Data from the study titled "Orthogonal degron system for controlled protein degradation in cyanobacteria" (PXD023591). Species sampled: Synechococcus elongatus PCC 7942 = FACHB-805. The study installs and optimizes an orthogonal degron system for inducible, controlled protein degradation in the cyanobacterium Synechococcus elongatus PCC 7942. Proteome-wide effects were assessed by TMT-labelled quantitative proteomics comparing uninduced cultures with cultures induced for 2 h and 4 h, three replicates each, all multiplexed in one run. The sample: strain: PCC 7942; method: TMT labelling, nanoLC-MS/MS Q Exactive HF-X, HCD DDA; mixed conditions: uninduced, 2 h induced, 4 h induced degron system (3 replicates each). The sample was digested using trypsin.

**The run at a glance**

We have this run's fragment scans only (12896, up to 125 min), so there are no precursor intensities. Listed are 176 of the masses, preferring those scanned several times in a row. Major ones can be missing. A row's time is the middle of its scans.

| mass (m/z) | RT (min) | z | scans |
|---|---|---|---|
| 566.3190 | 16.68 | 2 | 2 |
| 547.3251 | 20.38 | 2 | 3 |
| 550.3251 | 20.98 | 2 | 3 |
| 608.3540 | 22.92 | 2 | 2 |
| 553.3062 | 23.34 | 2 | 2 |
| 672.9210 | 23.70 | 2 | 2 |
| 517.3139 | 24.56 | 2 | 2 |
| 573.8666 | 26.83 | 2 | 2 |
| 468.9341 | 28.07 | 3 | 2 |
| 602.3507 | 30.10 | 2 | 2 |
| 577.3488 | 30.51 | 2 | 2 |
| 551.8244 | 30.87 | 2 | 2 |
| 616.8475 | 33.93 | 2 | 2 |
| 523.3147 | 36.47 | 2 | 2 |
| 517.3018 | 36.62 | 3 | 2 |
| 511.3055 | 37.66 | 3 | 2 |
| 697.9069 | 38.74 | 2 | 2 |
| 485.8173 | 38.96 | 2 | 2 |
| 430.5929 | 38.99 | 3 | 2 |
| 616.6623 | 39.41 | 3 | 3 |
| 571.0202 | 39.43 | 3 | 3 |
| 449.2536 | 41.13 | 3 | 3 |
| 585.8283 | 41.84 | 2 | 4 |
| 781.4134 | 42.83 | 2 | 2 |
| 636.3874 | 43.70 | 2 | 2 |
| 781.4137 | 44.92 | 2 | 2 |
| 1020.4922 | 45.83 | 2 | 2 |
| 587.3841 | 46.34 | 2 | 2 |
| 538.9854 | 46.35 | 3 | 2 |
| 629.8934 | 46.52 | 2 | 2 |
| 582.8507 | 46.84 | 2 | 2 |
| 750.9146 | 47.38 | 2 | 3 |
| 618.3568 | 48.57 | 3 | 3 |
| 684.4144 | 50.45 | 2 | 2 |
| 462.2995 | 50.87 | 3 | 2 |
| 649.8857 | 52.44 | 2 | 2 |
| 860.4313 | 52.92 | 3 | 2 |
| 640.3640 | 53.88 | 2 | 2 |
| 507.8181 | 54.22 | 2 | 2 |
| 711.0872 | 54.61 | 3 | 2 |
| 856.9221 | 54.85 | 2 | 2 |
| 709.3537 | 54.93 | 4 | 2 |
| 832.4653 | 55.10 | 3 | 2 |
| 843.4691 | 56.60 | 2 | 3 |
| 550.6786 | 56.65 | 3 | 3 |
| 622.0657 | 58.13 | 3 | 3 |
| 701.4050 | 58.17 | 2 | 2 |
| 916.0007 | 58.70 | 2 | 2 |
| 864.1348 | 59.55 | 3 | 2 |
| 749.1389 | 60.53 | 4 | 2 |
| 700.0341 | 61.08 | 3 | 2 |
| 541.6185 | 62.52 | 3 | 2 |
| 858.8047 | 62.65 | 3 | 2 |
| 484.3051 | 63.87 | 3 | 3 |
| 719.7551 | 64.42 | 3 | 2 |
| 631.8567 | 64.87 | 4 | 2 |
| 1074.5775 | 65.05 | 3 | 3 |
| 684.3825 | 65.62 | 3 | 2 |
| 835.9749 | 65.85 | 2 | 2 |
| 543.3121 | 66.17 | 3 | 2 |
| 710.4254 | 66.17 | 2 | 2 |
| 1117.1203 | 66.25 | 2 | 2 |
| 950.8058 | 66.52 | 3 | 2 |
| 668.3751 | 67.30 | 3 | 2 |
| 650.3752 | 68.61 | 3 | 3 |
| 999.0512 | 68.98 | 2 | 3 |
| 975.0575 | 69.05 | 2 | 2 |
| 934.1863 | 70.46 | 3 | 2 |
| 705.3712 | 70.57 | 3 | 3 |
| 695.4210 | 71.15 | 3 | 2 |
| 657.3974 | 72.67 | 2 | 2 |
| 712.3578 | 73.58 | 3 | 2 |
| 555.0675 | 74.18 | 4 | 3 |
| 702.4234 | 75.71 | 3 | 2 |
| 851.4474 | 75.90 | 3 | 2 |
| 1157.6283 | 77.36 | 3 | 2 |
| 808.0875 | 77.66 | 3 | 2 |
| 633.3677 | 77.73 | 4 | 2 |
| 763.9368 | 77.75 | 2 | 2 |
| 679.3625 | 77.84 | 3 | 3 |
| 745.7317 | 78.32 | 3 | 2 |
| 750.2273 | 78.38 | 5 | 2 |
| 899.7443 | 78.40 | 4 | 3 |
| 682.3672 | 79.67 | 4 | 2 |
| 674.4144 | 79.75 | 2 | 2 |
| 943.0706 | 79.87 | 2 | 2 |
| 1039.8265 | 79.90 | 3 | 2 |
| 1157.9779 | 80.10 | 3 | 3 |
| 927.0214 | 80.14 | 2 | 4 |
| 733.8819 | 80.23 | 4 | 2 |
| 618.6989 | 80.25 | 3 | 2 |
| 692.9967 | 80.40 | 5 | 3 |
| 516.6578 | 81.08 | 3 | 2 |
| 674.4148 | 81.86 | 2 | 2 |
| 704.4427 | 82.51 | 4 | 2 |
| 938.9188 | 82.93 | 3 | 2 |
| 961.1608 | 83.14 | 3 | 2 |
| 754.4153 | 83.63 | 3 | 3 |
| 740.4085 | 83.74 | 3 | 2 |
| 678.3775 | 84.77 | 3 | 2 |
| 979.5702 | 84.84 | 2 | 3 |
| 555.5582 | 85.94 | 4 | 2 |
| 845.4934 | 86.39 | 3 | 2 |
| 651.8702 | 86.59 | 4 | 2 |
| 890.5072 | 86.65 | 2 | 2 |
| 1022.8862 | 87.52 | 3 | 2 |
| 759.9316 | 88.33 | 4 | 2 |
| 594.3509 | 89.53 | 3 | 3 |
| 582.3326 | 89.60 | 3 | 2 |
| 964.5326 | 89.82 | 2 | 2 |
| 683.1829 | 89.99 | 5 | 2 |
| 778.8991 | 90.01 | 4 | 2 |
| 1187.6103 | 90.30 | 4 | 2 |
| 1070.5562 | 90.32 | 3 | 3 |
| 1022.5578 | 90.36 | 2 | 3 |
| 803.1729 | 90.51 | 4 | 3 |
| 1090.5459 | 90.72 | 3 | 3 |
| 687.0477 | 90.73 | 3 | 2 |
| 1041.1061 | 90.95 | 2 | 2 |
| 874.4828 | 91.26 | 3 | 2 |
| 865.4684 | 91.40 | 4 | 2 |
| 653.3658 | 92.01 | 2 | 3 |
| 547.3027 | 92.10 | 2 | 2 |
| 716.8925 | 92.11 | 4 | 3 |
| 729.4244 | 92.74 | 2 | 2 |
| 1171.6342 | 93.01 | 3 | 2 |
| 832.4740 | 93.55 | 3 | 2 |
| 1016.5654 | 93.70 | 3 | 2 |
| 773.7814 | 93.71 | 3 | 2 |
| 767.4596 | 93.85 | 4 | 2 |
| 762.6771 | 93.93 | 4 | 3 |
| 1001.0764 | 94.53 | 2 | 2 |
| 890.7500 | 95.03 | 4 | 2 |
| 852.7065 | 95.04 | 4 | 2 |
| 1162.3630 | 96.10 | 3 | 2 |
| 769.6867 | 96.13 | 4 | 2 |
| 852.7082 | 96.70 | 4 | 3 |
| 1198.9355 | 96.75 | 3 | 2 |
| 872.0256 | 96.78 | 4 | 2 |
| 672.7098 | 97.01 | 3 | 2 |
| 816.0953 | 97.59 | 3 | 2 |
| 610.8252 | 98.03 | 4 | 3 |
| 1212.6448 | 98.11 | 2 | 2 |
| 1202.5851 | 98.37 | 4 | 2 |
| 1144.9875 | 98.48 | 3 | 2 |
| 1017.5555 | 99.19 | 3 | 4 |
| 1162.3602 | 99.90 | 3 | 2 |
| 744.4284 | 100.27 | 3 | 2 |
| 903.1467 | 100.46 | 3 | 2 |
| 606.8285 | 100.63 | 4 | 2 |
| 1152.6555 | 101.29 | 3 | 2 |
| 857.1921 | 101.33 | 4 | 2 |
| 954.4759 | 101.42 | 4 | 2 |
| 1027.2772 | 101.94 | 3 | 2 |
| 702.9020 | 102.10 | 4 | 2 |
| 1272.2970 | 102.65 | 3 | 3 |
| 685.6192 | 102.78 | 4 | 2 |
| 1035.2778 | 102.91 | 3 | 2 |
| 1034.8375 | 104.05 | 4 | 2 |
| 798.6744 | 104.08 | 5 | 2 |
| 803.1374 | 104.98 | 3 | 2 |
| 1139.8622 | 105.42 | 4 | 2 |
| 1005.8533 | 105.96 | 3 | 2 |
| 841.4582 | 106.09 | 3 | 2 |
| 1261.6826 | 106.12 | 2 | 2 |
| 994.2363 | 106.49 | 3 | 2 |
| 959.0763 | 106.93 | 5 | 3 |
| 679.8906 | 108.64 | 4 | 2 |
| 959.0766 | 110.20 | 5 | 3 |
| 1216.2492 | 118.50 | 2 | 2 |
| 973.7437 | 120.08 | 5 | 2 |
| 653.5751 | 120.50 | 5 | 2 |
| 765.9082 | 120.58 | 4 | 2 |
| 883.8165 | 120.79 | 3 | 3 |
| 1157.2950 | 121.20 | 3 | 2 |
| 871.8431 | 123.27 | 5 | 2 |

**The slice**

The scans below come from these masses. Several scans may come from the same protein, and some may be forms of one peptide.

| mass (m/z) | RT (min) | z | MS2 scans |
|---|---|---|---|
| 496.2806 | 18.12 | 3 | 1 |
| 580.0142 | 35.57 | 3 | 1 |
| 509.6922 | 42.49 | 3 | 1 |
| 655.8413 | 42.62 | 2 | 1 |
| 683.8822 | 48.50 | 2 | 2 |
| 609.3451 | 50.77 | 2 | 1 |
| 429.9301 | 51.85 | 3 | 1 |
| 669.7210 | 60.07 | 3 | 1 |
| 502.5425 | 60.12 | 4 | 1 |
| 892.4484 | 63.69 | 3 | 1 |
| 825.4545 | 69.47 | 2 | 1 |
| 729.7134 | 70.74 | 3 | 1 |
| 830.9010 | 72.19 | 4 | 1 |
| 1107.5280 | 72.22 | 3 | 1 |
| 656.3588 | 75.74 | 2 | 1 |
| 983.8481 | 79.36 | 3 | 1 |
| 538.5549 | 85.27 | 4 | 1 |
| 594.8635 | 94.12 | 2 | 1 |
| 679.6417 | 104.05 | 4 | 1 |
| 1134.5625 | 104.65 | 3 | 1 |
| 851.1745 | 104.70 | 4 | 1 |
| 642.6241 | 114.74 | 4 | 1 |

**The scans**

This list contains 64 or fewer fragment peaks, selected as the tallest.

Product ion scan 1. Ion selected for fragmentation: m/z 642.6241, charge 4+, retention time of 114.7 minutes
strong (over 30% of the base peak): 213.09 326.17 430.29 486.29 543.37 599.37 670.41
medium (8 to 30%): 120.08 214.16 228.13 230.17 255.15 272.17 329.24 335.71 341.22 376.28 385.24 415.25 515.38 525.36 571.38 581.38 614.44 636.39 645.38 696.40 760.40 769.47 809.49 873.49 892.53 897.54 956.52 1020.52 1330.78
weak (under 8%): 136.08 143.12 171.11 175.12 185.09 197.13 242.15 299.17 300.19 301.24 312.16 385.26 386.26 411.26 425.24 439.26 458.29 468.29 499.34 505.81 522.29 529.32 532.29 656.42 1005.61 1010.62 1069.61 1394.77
Annotation: 670.41 (b5), 599.37 (b4), 486.29 (b3), 326.17 (internal PDL), 897.54 (b7), 769.47 (b6), 956.52 (y8-CH4SO), 230.17 (cleaved tag), 415.25 (b2), 581.38 (y5-CH4SO), 696.40 (y6-CH4SO), 809.49 (y7-CH4SO), 760.40 (y6), 272.17 (y2), 873.49 (y7), 645.38 (y5), 341.22 (internal VQL), 571.38 (a4), 255.15 (y2-NH3), 1020.52 (y8), 458.29 (a3), 175.12 (y1), 1069.61 (y9-CH4SO), 532.29 (y4), 439.26 (internal PDLI), 1394.77 (y12-CH4SO), 1010.62 (b8), 425.24 (internal LVPD), 312.16 (internal VPD), 468.29 (y4-CH4SO), 299.17 (internal AVQ), 385.26 (y3)
Best candidate: [TMT6plex]-GQALAVQLVPDLIM[Oxidation]LDLM[Oxidation]LPR [highly likely]

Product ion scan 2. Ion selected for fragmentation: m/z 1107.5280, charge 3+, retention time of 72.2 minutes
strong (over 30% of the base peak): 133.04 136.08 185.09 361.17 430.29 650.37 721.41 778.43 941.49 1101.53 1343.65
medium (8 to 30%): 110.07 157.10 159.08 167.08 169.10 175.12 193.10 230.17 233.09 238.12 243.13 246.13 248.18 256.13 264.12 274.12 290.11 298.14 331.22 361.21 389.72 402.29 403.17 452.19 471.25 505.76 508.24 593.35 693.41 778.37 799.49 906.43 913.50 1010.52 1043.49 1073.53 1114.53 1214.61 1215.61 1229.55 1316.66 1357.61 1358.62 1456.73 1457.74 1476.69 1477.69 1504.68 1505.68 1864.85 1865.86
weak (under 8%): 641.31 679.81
Annotation: 778.43 (b6), 941.49 (b7), 136.08 (imm Y), 1343.65 (b10), 361.17 (y4), 721.41 (b5), 1101.53 (b8), 133.04 (imm C(cam)), 430.29 (b2), 650.37 (b4), 185.09 (internal PS), 593.35 (b3), 230.17 (cleaved tag), 1457.74 (b11 M+1), 1456.73 (b11), 331.22 (b1), 238.12 (internal PSA-H2O), 110.07 (imm H), 913.50 (a7), 1865.86 (y17 M+1), 157.10 (internal PS-CO), 298.14 (internal PAE), 1215.61 (b9 M+1), 167.08 (internal PS-H2O), 256.13 (internal PSA), 403.17 (internal C[Carbamidomethyl]LE), 169.10 (internal PA), 452.19 (internal QHAD), 1214.61 (b9), 243.13 (internal LE), 1864.85 (y17), 159.08 (y2-H2O), 246.13 (internal C[Carbamidomethyl]L-CO), 402.29 (a2), 693.41 (a5), 1073.53 (a8), 274.12 (internal C[Carbamidomethyl]L), 264.12 (y3), 508.24 (y5), 641.31 (internal PAETEL)
Best candidate: [TMT6plex]-TVYGAGYC[Carbamidomethyl]LELPAETELHQHADQFPSAS [almost certain]

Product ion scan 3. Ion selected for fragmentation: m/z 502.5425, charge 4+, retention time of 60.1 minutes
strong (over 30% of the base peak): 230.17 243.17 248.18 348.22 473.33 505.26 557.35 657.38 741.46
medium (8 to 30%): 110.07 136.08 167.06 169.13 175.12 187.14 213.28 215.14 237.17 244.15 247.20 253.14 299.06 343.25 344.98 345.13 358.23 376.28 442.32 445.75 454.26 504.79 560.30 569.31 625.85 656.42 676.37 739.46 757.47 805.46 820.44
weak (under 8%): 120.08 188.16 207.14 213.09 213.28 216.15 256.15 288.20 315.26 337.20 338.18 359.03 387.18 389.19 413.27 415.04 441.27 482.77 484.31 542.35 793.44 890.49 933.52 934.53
Annotation: 557.35 (b3), 230.17 (cleaved tag), 348.22 (y3²⁺), 136.08 (imm Y), 569.31 (y7²⁺), 376.28 (y1), 343.25 (b1), 504.79 (y6²⁺), 656.42 (b4), 625.85 (y8²⁺), 739.46 (b5-H2O), 560.30 (y7-H2O²⁺), 442.32 (b2), 757.47 (b5), 454.26 (y5²⁺), 445.75 (y5-NH3²⁺), 676.37 (y9²⁺), 315.26 (a1), 793.44 (y4-NH3), 890.49 (y5-NH3)
Best candidate: [TMT6plex]-LVDVTLETPDYRK[TMT6plex] [almost certain]

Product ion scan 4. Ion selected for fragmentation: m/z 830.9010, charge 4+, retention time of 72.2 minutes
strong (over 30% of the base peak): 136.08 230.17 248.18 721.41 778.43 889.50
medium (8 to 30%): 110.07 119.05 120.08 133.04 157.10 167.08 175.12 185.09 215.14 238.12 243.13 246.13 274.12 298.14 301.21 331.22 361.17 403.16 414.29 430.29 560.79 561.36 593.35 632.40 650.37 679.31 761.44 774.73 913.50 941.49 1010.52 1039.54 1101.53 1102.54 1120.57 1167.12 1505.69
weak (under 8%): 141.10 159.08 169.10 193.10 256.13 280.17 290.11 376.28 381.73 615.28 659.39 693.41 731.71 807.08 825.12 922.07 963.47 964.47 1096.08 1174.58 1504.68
The same neutral mass as scan 2, in a different charge state and at about the same time. The peaks in common include that scan's b2, b3, b4, b5, b6, b7, b8 and y4.
Annotation: 136.08 (imm Y), 778.43 (b6), 230.17 (cleaved tag), 721.41 (b5), 361.17 (y4), 650.37 (b4), 941.49 (b7), 133.04 (imm C(cam)), 110.07 (imm H), 331.22 (b1), 430.29 (b2), 120.08 (imm F), 403.16 (internal C[Carbamidomethyl]LE), 1101.53 (b8), 913.50 (a7), 238.12 (internal PSA-H2O), 593.35 (b3), 298.14 (internal PAE), 256.13 (internal PSA), 159.08 (y2-H2O), 693.41 (a5)
Best candidate: [TMT6plex]-TVYGAGYC[Carbamidomethyl]LELPAETELHQHADQFPSAS [highly likely]

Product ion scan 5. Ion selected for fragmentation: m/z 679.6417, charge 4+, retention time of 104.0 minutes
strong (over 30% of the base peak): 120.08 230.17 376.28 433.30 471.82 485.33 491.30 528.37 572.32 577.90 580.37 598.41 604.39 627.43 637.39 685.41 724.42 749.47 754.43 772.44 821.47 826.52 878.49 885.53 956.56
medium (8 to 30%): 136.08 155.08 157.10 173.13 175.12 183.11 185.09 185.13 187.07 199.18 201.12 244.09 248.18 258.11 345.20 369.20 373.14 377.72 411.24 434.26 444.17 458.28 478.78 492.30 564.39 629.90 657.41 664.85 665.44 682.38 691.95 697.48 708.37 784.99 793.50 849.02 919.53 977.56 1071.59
Annotation: 433.30 (y2), 376.28 (y1), 230.17 (cleaved tag), 572.32 (b3), 772.44 (b5), 754.43 (b5-H2O), 120.08 (imm F), 878.49 (y7), 685.41 (b4), 821.47 (y6), 637.39 (y4), 724.42 (y5), 885.53 (b6), 580.37 (y3), 956.56 (b7), 1071.59 (b8), 977.56 (y8), 458.28 (b2), 155.08 (internal GP), 444.17 (internal ADQE), 345.20 (b1), 411.24 (y6²⁺), 244.09 (internal DQ), 183.11 (internal LS-H2O), 373.14 (internal DQE), 157.10 (internal VG), 258.11 (internal QE), 185.13 (internal LA), 187.07 (internal AD), 173.13 (internal LS-CO), 185.09 (internal PS), 201.12 (internal LS), 657.41 (a4)
Best candidate: [TMT6plex]-DLNLSLADQEALLIVGPSGFGK[TMT6plex] [almost certain]

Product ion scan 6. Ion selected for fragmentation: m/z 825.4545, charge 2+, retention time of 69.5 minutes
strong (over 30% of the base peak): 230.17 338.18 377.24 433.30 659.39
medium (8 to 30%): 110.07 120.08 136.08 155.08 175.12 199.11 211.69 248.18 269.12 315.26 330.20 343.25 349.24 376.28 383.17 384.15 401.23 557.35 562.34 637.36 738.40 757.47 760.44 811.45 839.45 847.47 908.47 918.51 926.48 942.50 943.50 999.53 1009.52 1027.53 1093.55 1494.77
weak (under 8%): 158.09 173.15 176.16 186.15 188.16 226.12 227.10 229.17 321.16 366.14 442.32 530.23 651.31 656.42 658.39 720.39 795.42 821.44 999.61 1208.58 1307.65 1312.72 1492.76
Compared with scan 3, the neutral mass is about 357.25 Da lighter. The peaks in common include that scan's b1, b2, b3, b4 and b5.
Annotation: 230.17 (cleaved tag), 338.18 (y2), 557.35 (b3), 175.12 (y1), 136.08 (imm Y), 343.25 (b1), 315.26 (a1), 757.47 (b5), 1093.55 (y9), 1307.65 (y11), 656.42 (b4), 321.16 (y2-NH3), 651.31 (y5), 1208.58 (y10), 158.09 (y1-NH3), 442.32 (b2), 1312.72 (b10)
Best candidate: [TMT6plex]-LVDVTLETPDYR [almost certain]
Probably mixed in: [TMT6plex]-FPYTTSTPGNNFASTPEGK[TMT6plex] (3+, m/z 825.43): 376.28 (y1), 433.30 (y2), 562.34 (y3), 637.36 (b3), 659.39 (y4), 738.40 (b4), 760.44 (y5), 839.45 (b5), 847.47 (y6), 918.51 (y7), 926.48 (b6), 1027.53 (b7)

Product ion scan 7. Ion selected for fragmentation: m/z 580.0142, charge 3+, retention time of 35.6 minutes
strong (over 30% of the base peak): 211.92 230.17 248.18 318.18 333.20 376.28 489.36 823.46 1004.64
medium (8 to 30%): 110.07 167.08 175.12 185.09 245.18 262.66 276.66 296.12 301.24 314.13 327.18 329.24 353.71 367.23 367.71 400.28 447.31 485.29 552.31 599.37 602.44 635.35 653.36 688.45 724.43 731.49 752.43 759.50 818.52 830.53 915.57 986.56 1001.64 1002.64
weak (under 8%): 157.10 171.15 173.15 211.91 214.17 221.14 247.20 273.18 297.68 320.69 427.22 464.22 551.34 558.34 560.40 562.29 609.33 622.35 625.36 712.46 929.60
Annotation: 230.17 (cleaved tag), 376.28 (y1), 489.36 (y2), 318.18 (b4-H2O²⁺), 823.46 (b6), 653.36 (b4), 915.57 (y6), 752.43 (b5), 110.07 (imm H), 327.18 (b4²⁺), 602.44 (y3), 818.52 (y5), 314.13 (internal PSE), 276.66 (b3²⁺), 552.31 (b3), 485.29 (y7-NH3²⁺), 635.35 (b4-H2O), 724.43 (a5), 367.23 (b1), 296.12 (internal PSE-H2O), 245.18 (y2²⁺), 731.49 (y4), 367.71 (b5-H2O²⁺), 625.36 (a4), 427.22 (internal PSEI)
Best candidate: [TMT6plex]-HGQTVAPSEILK[TMT6plex] [almost certain]

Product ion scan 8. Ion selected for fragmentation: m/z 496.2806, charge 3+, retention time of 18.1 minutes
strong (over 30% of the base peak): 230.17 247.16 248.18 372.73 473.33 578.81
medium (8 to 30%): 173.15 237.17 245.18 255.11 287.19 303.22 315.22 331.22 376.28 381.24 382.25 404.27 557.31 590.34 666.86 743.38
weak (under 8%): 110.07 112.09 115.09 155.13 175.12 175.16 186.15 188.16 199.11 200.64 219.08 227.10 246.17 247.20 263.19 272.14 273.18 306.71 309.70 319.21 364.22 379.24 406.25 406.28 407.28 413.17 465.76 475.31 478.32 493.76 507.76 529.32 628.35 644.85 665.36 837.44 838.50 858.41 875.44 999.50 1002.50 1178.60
Annotation: 230.17 (cleaved tag), 372.73 (y4²⁺), 473.33 (y2), 578.81 (y8²⁺), 331.22 (b1), 315.22 (y3²⁺), 743.38 (b5), 376.28 (y1), 303.22 (a1), 557.31 (b3), 237.17 (y2²⁺), 465.76 (y6²⁺), 507.76 (b7²⁺), 413.17 (internal PEAD), 529.32 (a3), 628.35 (b4), 364.22 (y4-NH3²⁺), 306.71 (y3-NH3²⁺), 112.09 (imm R-NH3)
Best candidate: [TMT6plex]-TPEADDRPK[TMT6plex] [almost certain]

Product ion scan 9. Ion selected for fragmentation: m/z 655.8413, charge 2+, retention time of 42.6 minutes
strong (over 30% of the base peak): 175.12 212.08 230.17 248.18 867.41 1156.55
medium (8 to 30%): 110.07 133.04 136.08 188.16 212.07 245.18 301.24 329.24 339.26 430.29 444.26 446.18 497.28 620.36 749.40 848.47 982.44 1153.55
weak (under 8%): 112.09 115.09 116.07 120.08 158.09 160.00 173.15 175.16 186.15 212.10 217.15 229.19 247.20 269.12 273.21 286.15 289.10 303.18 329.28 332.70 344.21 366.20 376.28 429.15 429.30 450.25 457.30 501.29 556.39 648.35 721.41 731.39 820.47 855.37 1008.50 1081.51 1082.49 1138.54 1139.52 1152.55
Annotation: 230.17 (cleaved tag), 867.41 (y7), 175.12 (y1), 749.40 (b5), 444.26 (b2), 329.24 (b1), 848.47 (b6), 620.36 (a4), 301.24 (a1), 133.04 (imm C(cam)), 982.44 (y8), 446.18 (y3-NH3), 120.08 (imm F), 303.18 (y2), 648.35 (b4), 112.09 (imm R-NH3), 731.39 (b5-H2O), 721.41 (a5), 820.47 (a6), 158.09 (y1-NH3), 286.15 (y2-NH3), 501.29 (b3), 1008.50 (b7)
Best candidate: [TMT6plex]-VDGFTVC[Carbamidomethyl]QR [almost certain]

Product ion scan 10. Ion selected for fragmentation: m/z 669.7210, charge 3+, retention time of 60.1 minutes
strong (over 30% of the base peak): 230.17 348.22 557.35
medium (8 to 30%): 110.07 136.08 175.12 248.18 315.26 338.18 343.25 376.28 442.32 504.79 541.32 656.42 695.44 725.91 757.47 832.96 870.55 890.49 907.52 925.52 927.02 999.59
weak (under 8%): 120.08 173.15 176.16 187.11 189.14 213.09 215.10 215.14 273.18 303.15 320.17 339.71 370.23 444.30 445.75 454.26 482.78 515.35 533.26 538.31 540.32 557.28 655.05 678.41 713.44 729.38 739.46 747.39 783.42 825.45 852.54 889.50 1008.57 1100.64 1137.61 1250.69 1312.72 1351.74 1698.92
The same neutral mass as scan 3, at another charge and at about the same time. Shared peaks include that scan's b2, b3, b4, b5, y1, y3²⁺, y5²⁺ and y6²⁺.
Annotation: 348.22 (y3²⁺), 230.17 (cleaved tag), 557.35 (b3), 757.47 (b5), 343.25 (b1), 376.28 (y1), 656.42 (b4), 504.79 (y6²⁺), 695.44 (y3), 315.26 (a1), 442.32 (b2), 999.59 (b7), 136.08 (imm Y), 890.49 (y5-NH3), 870.55 (b6), 725.91 (y10²⁺), 832.96 (y12²⁺), 907.52 (y5), 678.41 (y3-NH3), 739.46 (b5-H2O), 1312.72 (b10), 1351.74 (y9), 445.75 (y5-NH3²⁺), 783.42 (y11²⁺), 1137.61 (y7), 454.26 (y5²⁺), 213.09 (internal PD), 1008.57 (y6), 1250.69 (y8), 1100.64 (b8), 515.35 (y2-NH3), 215.10 (internal VD), 339.71 (y3-NH3²⁺), 852.54 (b6-H2O), 215.14 (internal TL), 187.11 (internal VD-CO), 320.17 (internal YR)
Best candidate: [TMT6plex]-LVDVTLETPDYRK[TMT6plex] [almost certain]

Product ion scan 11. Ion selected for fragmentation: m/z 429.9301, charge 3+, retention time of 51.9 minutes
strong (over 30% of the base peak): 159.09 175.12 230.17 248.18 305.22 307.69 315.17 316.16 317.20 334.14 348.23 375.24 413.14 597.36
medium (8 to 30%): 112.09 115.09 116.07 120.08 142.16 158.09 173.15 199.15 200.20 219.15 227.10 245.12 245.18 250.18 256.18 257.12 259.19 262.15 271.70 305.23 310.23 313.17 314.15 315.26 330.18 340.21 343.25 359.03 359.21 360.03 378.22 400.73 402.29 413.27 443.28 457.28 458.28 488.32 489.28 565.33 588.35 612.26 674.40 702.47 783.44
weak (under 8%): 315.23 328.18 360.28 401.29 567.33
Annotation: 230.17 (cleaved tag), 175.12 (y1), 375.24 (y3), 597.36 (b3-NH3), 307.69 (b3²⁺), 159.09 (imm W), 488.32 (y4), 158.09 (y1-NH3), 112.09 (imm R-NH3), 245.12 (y2-NH3), 262.15 (y2), 674.40 (y5), 457.28 (b5²⁺), 400.73 (b4²⁺), 343.25 (b1), 315.26 (a1), 783.44 (b4-NH3), 250.18 (b2²⁺)
Best candidate: [TMT6plex]-LRDWLISR [almost certain]

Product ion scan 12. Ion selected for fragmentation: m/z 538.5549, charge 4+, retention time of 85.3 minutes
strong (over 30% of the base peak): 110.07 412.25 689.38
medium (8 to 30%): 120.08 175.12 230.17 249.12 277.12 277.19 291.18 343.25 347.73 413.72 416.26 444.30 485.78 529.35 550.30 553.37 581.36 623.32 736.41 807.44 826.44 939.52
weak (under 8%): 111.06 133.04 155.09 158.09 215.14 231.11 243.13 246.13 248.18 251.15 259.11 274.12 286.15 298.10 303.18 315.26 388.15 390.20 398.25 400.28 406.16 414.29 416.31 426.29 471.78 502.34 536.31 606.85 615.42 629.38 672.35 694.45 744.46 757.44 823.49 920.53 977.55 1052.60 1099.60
Annotation: 110.07 (imm H), 689.38 (y5), 412.25 (b5²⁺), 444.30 (b2), 581.36 (b3), 550.30 (b7²⁺), 826.44 (y6), 175.12 (y1), 291.18 (b3²⁺), 120.08 (imm F), 485.78 (b6²⁺), 230.17 (cleaved tag), 343.25 (b1), 529.35 (y4), 277.12 (internal EF), 416.26 (y3), 249.12 (internal EF-CO), 413.72 (y6²⁺), 939.52 (y7), 347.73 (b4²⁺), 553.37 (a3), 243.13 (internal LE), 215.14 (internal LE-CO), 426.29 (b2-H2O), 303.18 (y2), 606.85 (b8²⁺), 406.16 (internal EFE), 246.13 (internal C[Carbamidomethyl]L-CO), 390.20 (internal LEF), 286.15 (y2-NH3), 298.10 (internal HC[Carbamidomethyl]), 823.49 (b5), 315.26 (a1), 274.12 (internal C[Carbamidomethyl]L), 251.15 (internal HL), 259.11 (internal EF-H2O), 416.31 (a2), 1052.60 (y8), 672.35 (y5-NH3), 133.04 (imm C(cam)), 694.45 (b4), 398.25 (y3-H2O), 388.15 (internal EFE-H2O), 158.09 (y1-NH3), 1099.60 (b7)
Best candidate: [TMT6plex]-LTHLEFELLHC[Carbamidomethyl]LLQR [almost certain]

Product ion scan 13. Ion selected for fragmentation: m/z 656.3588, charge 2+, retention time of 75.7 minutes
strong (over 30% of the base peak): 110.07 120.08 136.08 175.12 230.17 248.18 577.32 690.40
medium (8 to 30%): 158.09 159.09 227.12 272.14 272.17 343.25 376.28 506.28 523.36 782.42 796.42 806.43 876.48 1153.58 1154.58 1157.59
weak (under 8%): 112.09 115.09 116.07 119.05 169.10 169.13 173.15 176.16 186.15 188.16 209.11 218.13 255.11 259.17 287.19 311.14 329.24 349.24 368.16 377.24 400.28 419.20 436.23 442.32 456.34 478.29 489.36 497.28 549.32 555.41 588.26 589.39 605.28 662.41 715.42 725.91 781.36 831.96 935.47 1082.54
Annotation: 230.17 (cleaved tag), 120.08 (imm F), 175.12 (y1), 690.40 (b4), 577.32 (b3), 159.09 (imm W), 506.28 (b2), 806.43 (y6), 272.14 (y2-NH3), 876.48 (b5), 158.09 (y1-NH3), 112.09 (imm R-NH3), 935.47 (y7), 377.24 (b1), 662.41 (a4), 349.24 (a1), 549.32 (a3), 436.23 (y3), 605.28 (y4-NH3), 419.20 (y3-NH3), 478.29 (a2)
Best candidate: [TMT6plex]-FEAIWFNR [almost certain]

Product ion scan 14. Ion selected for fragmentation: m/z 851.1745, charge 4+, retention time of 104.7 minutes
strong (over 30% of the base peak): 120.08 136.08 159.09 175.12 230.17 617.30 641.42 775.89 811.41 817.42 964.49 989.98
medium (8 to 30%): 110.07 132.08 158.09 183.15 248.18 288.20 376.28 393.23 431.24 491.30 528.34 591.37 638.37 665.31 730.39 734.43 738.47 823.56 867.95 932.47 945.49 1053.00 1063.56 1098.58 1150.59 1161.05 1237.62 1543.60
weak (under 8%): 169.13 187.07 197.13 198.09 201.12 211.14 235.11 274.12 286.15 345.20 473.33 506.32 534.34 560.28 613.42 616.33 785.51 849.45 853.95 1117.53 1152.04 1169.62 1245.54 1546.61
Annotation: 989.98 (b15²⁺), 159.09 (imm W), 964.49 (y8), 230.17 (cleaved tag), 617.30 (y5), 775.89 (b11²⁺), 120.08 (imm F), 811.41 (b12²⁺), 817.42 (y7), 136.08 (imm Y), 175.12 (y1), 932.47 (b14²⁺), 734.43 (b4), 867.95 (b13²⁺), 730.39 (y6), 1150.59 (y10), 1161.05 (b18-H2O²⁺), 393.23 (b1), 431.24 (y3), 1063.56 (y9), 1237.62 (y11), 158.09 (y1-NH3), 560.28 (y4), 849.45 (b5), 235.11 (internal FS), 506.32 (b2), 274.12 (internal WS), 201.12 (internal SL), 187.07 (internal EG), 616.33 (b8²⁺), 286.15 (y2-NH3), 1117.53 (b17-H2O²⁺)
Best candidate: [TMT6plex]-YILDDRPEGFDALEDWSSVFSLGEQQR [almost certain]

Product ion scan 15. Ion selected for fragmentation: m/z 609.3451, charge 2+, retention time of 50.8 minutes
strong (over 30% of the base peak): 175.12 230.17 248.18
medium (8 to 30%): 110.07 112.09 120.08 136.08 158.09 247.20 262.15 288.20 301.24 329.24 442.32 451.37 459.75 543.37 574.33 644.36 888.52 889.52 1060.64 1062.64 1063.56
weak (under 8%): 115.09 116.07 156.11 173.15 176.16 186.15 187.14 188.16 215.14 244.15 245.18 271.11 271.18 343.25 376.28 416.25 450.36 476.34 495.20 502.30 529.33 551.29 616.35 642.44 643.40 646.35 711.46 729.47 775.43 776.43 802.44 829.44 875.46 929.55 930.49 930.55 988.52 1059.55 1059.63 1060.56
Annotation: 230.17 (cleaved tag), 175.12 (y1), 288.20 (y2), 574.33 (y5), 158.09 (y1-NH3), 644.36 (b3), 112.09 (imm R-NH3), 271.18 (y2-NH3), 829.44 (b5), 529.33 (b2), 416.25 (b1), 802.44 (y7), 930.49 (b6)
Best candidate: [TMT6plex]-WLDGQTIR [almost certain]
Probably mixed in: [TMT6plex]-VITVSAELR (2+, m/z 608.88): 442.32 (b2), 543.37 (b3), 642.44 (b4), 729.47 (b5), 775.43 (y7), 888.52 (y8), 929.55 (b7)

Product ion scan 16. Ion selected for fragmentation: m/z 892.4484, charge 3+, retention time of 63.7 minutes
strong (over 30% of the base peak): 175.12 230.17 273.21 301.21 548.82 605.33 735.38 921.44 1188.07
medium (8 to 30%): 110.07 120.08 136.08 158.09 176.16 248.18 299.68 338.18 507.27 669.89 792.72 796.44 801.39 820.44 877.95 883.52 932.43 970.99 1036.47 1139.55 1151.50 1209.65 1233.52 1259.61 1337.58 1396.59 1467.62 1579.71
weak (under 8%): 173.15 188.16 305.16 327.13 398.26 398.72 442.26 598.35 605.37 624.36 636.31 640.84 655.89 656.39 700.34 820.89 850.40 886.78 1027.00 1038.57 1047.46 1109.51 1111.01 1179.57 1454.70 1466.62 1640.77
Annotation: 230.17 (cleaved tag), 301.21 (b1), 273.21 (a1), 735.38 (y6), 921.44 (y8), 175.12 (y1), 548.82 (b6²⁺), 1188.07 (y18²⁺), 507.27 (y4), 1036.47 (y9), 669.89 (b8²⁺), 1337.58 (y11), 970.99 (b13²⁺), 1579.71 (y13), 877.95 (b11²⁺), 1139.55 (y17²⁺), 796.44 (internal PPEK[TMT6plex]D), 1151.50 (y10), 158.09 (y1-NH3), 820.44 (b10²⁺), 120.08 (imm F), 605.37 (b7²⁺), 305.16 (y2-NH3), 850.40 (y7), 636.31 (y5), 398.26 (b2), 1179.57 (y18-NH3²⁺), 886.78 (precursor-NH3³⁺), 1466.62 (y12), 624.36 (b4)
Best candidate: [TMT6plex]-APPEK[TMT6plex]DLEWDDADVEGQFR [almost certain]

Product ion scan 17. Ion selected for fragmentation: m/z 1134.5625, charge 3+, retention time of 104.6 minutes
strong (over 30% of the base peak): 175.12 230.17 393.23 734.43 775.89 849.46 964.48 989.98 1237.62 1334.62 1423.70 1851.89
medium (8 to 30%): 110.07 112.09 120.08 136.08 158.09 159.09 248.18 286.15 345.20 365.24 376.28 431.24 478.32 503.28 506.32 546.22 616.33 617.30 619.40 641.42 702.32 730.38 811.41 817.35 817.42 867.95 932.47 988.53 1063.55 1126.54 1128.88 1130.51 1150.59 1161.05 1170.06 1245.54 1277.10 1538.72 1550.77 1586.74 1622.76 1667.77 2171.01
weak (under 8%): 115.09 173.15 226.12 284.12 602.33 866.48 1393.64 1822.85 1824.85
Same neutral mass as scan 14, at another charge and at about the same time. Shared peaks include that scan's y3, y5, y6, y7, y8, y9, y10 and y11.
Annotation: 230.17 (cleaved tag), 1423.70 (y12), 775.89 (b11²⁺), 734.43 (b4), 989.98 (b15²⁺), 175.12 (y1), 393.23 (b1), 1237.62 (y11), 1851.89 (y16), 964.48 (y8), 1334.62 (y23²⁺), 849.46 (b5), 159.09 (imm W), 506.32 (b2), 1150.59 (y10), 817.42 (y7), 431.24 (y3), 365.24 (a1), 120.08 (imm F), 617.30 (y5), 1538.72 (y13), 988.53 (b6-NH3), 1277.10 (y22²⁺), 619.40 (b3), 932.47 (b14²⁺), 136.08 (imm Y), 1063.55 (y9), 1161.05 (b18-H2O²⁺), 616.33 (b8²⁺), 811.41 (b12²⁺), 158.09 (y1-NH3), 503.28 (b6²⁺), 1667.77 (y14), 730.38 (y6), 546.22 (internal PEGFD), 867.95 (b13²⁺), 1126.54 (b17²⁺), 286.15 (y2-NH3), 1128.88 (precursor-NH3³⁺), 1550.77 (b11), 1170.06 (b18²⁺), 2171.01 (y19), 112.09 (imm R-NH3), 478.32 (a2), 284.12 (internal PEG)
Best candidate: [TMT6plex]-YILDDRPEGFDALEDWSSVFSLGEQQR [almost certain]

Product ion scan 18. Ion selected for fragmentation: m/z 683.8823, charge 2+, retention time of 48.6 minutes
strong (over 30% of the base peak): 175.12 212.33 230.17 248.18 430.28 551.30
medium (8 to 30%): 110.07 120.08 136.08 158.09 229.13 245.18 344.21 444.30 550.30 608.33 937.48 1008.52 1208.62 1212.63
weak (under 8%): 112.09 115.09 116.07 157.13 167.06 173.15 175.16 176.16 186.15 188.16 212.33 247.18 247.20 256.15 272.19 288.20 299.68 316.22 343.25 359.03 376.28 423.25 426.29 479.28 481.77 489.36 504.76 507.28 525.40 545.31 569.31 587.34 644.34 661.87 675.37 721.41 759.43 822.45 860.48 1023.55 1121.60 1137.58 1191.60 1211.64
Annotation: 230.17 (cleaved tag), 175.12 (y1), 430.28 (y4), 937.48 (b6), 136.08 (imm Y), 608.33 (b3), 1008.52 (b7), 344.21 (b1), 158.09 (y1-NH3), 229.13 (y2-NH3), 112.09 (imm R-NH3), 507.28 (b2), 860.48 (y8), 675.37 (precursor-NH3²⁺), 1023.55 (y9), 721.41 (b4), 316.22 (a1), 1121.60 (b8), 479.28 (a2), 759.43 (y7), 822.45 (b5), 545.31 (y5)
Best candidate: [TMT6plex]-NYTITDAIAR [almost certain]

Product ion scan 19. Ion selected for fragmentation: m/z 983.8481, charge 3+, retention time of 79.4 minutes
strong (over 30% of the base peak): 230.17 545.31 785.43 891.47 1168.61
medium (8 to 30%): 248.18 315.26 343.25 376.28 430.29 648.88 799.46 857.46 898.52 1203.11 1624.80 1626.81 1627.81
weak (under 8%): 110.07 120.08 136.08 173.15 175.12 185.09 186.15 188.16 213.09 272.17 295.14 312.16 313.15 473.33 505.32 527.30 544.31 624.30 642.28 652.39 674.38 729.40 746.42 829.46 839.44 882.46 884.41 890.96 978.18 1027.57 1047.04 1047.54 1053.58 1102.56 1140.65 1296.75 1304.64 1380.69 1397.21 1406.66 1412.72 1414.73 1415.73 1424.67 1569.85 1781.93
Annotation: 545.31 (b3), 891.47 (y13²⁺), 230.17 (cleaved tag), 785.43 (y11²⁺), 1168.61 (b9), 857.46 (b6), 343.25 (b1), 376.28 (y1), 315.26 (a1), 648.88 (y8²⁺), 1203.11 (y19²⁺), 799.46 (y4), 430.29 (b2), 898.52 (y5), 829.46 (a6), 1781.93 (y13), 652.39 (y3), 1047.54 (y16²⁺ M+1), 729.40 (b5), 505.32 (y2), 312.16 (internal PVD), 295.14 (internal PSQ-H2O), 1140.65 (y7), 624.30 (internal PSQPVD), 313.15 (internal PSQ), 1027.57 (y6), 1047.04 (y16²⁺), 882.46 (y13-H2O²⁺), 120.08 (imm F), 1380.69 (b11), 1053.58 (b8), 839.44 (b6-H2O), 527.30 (b3-H2O), 1569.85 (y11), 1102.56 (y17-NH3²⁺), 185.09 (internal PS), 978.18 (precursor-NH3³⁺), 1296.75 (y8), 213.09 (internal DP), 642.28 (internal PDTGDR)
Best candidate: [TMT6plex]-ISDPSQPVDPDTGDRLEVFFEK[TMT6plex] [almost certain]

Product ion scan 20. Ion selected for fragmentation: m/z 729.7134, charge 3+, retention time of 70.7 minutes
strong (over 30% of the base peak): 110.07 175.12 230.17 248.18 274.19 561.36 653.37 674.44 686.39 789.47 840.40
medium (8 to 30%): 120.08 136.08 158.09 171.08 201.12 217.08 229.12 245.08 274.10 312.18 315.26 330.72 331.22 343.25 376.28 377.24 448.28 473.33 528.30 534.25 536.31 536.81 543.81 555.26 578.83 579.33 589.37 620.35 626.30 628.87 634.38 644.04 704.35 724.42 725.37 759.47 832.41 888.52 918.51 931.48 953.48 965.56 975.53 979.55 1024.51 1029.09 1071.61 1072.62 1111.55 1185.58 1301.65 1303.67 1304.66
Annotation: 230.17 (cleaved tag), 175.12 (y1), 561.36 (b3), 789.47 (b5), 110.07 (imm H), 840.40 (y7), 674.44 (b4), 120.08 (imm F), 448.28 (b2), 725.37 (y6), 312.18 (y2), 626.30 (y5), 158.09 (y1-NH3), 918.51 (b6), 953.48 (y8), 975.53 (b7), 377.24 (b1), 1024.51 (y9), 1111.55 (y10), 555.26 (y4)
Best candidate: [TMT6plex]-FAILDEGTSALDVANEHR [almost certain]

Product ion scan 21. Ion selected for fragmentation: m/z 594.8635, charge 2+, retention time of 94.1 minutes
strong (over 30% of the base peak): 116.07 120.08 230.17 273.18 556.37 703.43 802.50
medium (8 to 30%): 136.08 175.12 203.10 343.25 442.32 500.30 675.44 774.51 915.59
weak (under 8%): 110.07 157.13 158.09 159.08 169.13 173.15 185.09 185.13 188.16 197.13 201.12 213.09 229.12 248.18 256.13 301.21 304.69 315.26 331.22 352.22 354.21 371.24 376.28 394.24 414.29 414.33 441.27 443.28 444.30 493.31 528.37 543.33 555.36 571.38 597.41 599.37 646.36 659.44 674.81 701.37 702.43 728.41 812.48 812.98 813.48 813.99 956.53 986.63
Annotation: 703.43 (b4), 802.50 (b5), 556.37 (b3), 116.07 (y1), 120.08 (imm F), 230.17 (cleaved tag), 675.44 (a4), 203.10 (y2), 343.25 (b1), 442.32 (b2), 915.59 (b6), 774.51 (a5), 185.09 (y2-H2O), 315.26 (a1), 185.13 (internal IA), 256.13 (y3-H2O), 159.08 (internal AS), 986.63 (b7), 157.13 (internal IA-CO), 528.37 (a3), 414.33 (a2)
Best candidate: [TMT6plex]-LVNFVIASP [almost certain]

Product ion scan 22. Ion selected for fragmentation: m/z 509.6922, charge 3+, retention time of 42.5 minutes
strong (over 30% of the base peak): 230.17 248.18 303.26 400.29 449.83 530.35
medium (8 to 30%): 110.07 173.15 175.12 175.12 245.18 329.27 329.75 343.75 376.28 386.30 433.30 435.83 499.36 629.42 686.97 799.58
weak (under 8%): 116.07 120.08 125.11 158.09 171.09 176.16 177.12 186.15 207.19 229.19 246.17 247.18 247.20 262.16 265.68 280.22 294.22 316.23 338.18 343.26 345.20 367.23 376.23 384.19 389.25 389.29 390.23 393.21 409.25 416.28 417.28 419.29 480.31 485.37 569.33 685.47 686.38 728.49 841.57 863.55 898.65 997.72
Annotation: 230.17 (cleaved tag), 530.35 (y3), 400.29 (b3²⁺), 449.83 (b4²⁺), 343.75 (b2²⁺), 376.28 (y1), 499.36 (b5²⁺), 433.30 (y2), 629.42 (y4), 799.58 (b3), 294.22 (b1²⁺), 265.68 (y3²⁺), 898.65 (b4), 728.49 (y5), 997.72 (b5), 841.57 (y6)
Best candidate: [TMT6plex]-K[TMT6plex]VIVVPGK[TMT6plex] [almost certain]

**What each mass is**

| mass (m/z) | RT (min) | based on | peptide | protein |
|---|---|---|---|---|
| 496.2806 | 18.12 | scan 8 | [TMT6plex]-TPEADDRPK[TMT6plex] | leuS |
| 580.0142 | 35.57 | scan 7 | [TMT6plex]-HGQTVAPSEILK[TMT6plex] | rpaA |
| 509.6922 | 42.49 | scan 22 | [TMT6plex]-K[TMT6plex]VIVVPGK[TMT6plex] | leuS |
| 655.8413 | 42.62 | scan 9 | [TMT6plex]-VDGFTVC[Carbamidomethyl]QR | rpaA |
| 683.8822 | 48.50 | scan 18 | [TMT6plex]-NYTITDAIAR | leuS |
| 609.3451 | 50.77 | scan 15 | [TMT6plex]-WLDGQTIR | leuS |
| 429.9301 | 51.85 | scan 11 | [TMT6plex]-LRDWLISR | leuS |
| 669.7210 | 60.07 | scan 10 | [TMT6plex]-LVDVTLETPDYRK[TMT6plex] | ATPase (Q31QL5) |
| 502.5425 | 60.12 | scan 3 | [TMT6plex]-LVDVTLETPDYRK[TMT6plex] | ATPase (Q31QL5) |
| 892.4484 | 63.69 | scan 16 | [TMT6plex]-APPEK[TMT6plex]DLEWDDADVEGQFR | leuS |
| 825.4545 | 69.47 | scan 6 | [TMT6plex]-LVDVTLETPDYR | ATPase (Q31QL5) |
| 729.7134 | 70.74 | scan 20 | [TMT6plex]-FAILDEGTSALDVANEHR | ATPase (Q31QL5) |
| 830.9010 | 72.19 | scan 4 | [TMT6plex]-TVYGAGYC[Carbamidomethyl]LELPAETELHQHADQFPSAS | rpaA |
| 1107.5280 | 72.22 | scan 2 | [TMT6plex]-TVYGAGYC[Carbamidomethyl]LELPAETELHQHADQFPSAS | rpaA |
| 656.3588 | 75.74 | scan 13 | [TMT6plex]-FEAIWFNR | rpaA |
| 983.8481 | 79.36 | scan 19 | [TMT6plex]-ISDPSQPVDPDTGDRLEVFFEK[TMT6plex] | leuS |
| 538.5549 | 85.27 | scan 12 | [TMT6plex]-LTHLEFELLHC[Carbamidomethyl]LLQR | rpaA |
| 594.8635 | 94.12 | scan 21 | [TMT6plex]-LVNFVIASP | leuS |
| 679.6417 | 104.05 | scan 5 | [TMT6plex]-DLNLSLADQEALLIVGPSGFGK[TMT6plex] | ATPase (Q31QL5) |
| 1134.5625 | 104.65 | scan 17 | [TMT6plex]-YILDDRPEGFDALEDWSSVFSLGEQQR | ATPase (Q31QL5) |
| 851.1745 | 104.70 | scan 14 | [TMT6plex]-YILDDRPEGFDALEDWSSVFSLGEQQR | ATPase (Q31QL5) |
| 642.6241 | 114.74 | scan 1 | [TMT6plex]-GQALAVQLVPDLIM[Oxidation]LDLM[Oxidation]LPR | rpaA |

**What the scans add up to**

- Scans 1, 2, 4, 7, 9, 12 and 13: 6 peptides of DNA-binding dual master transcriptional regulator RpaA (rpaA, Q31S42). These scans cover residues 38-67, 148-155, 159-185 and 222-249 of its 249 residues.
- Scans 3, 5, 6, 10, 14, 17 and 20: 5 peptides of ATPase (Synpcc7942_0622, Q31QL5). These scans cover residues 453-465, 470-491, 560-586 and 599-616 of its 665 residues.
- Scans 8, 11, 15, 16, 18, 19, 21 and 22: 8 peptides of Leucine--tRNA ligase (leuS, Q31LW9). These scans cover residues 42-50, 71-80, 436-443, 608-629, 660-678 and 841-865 of its 865 residues.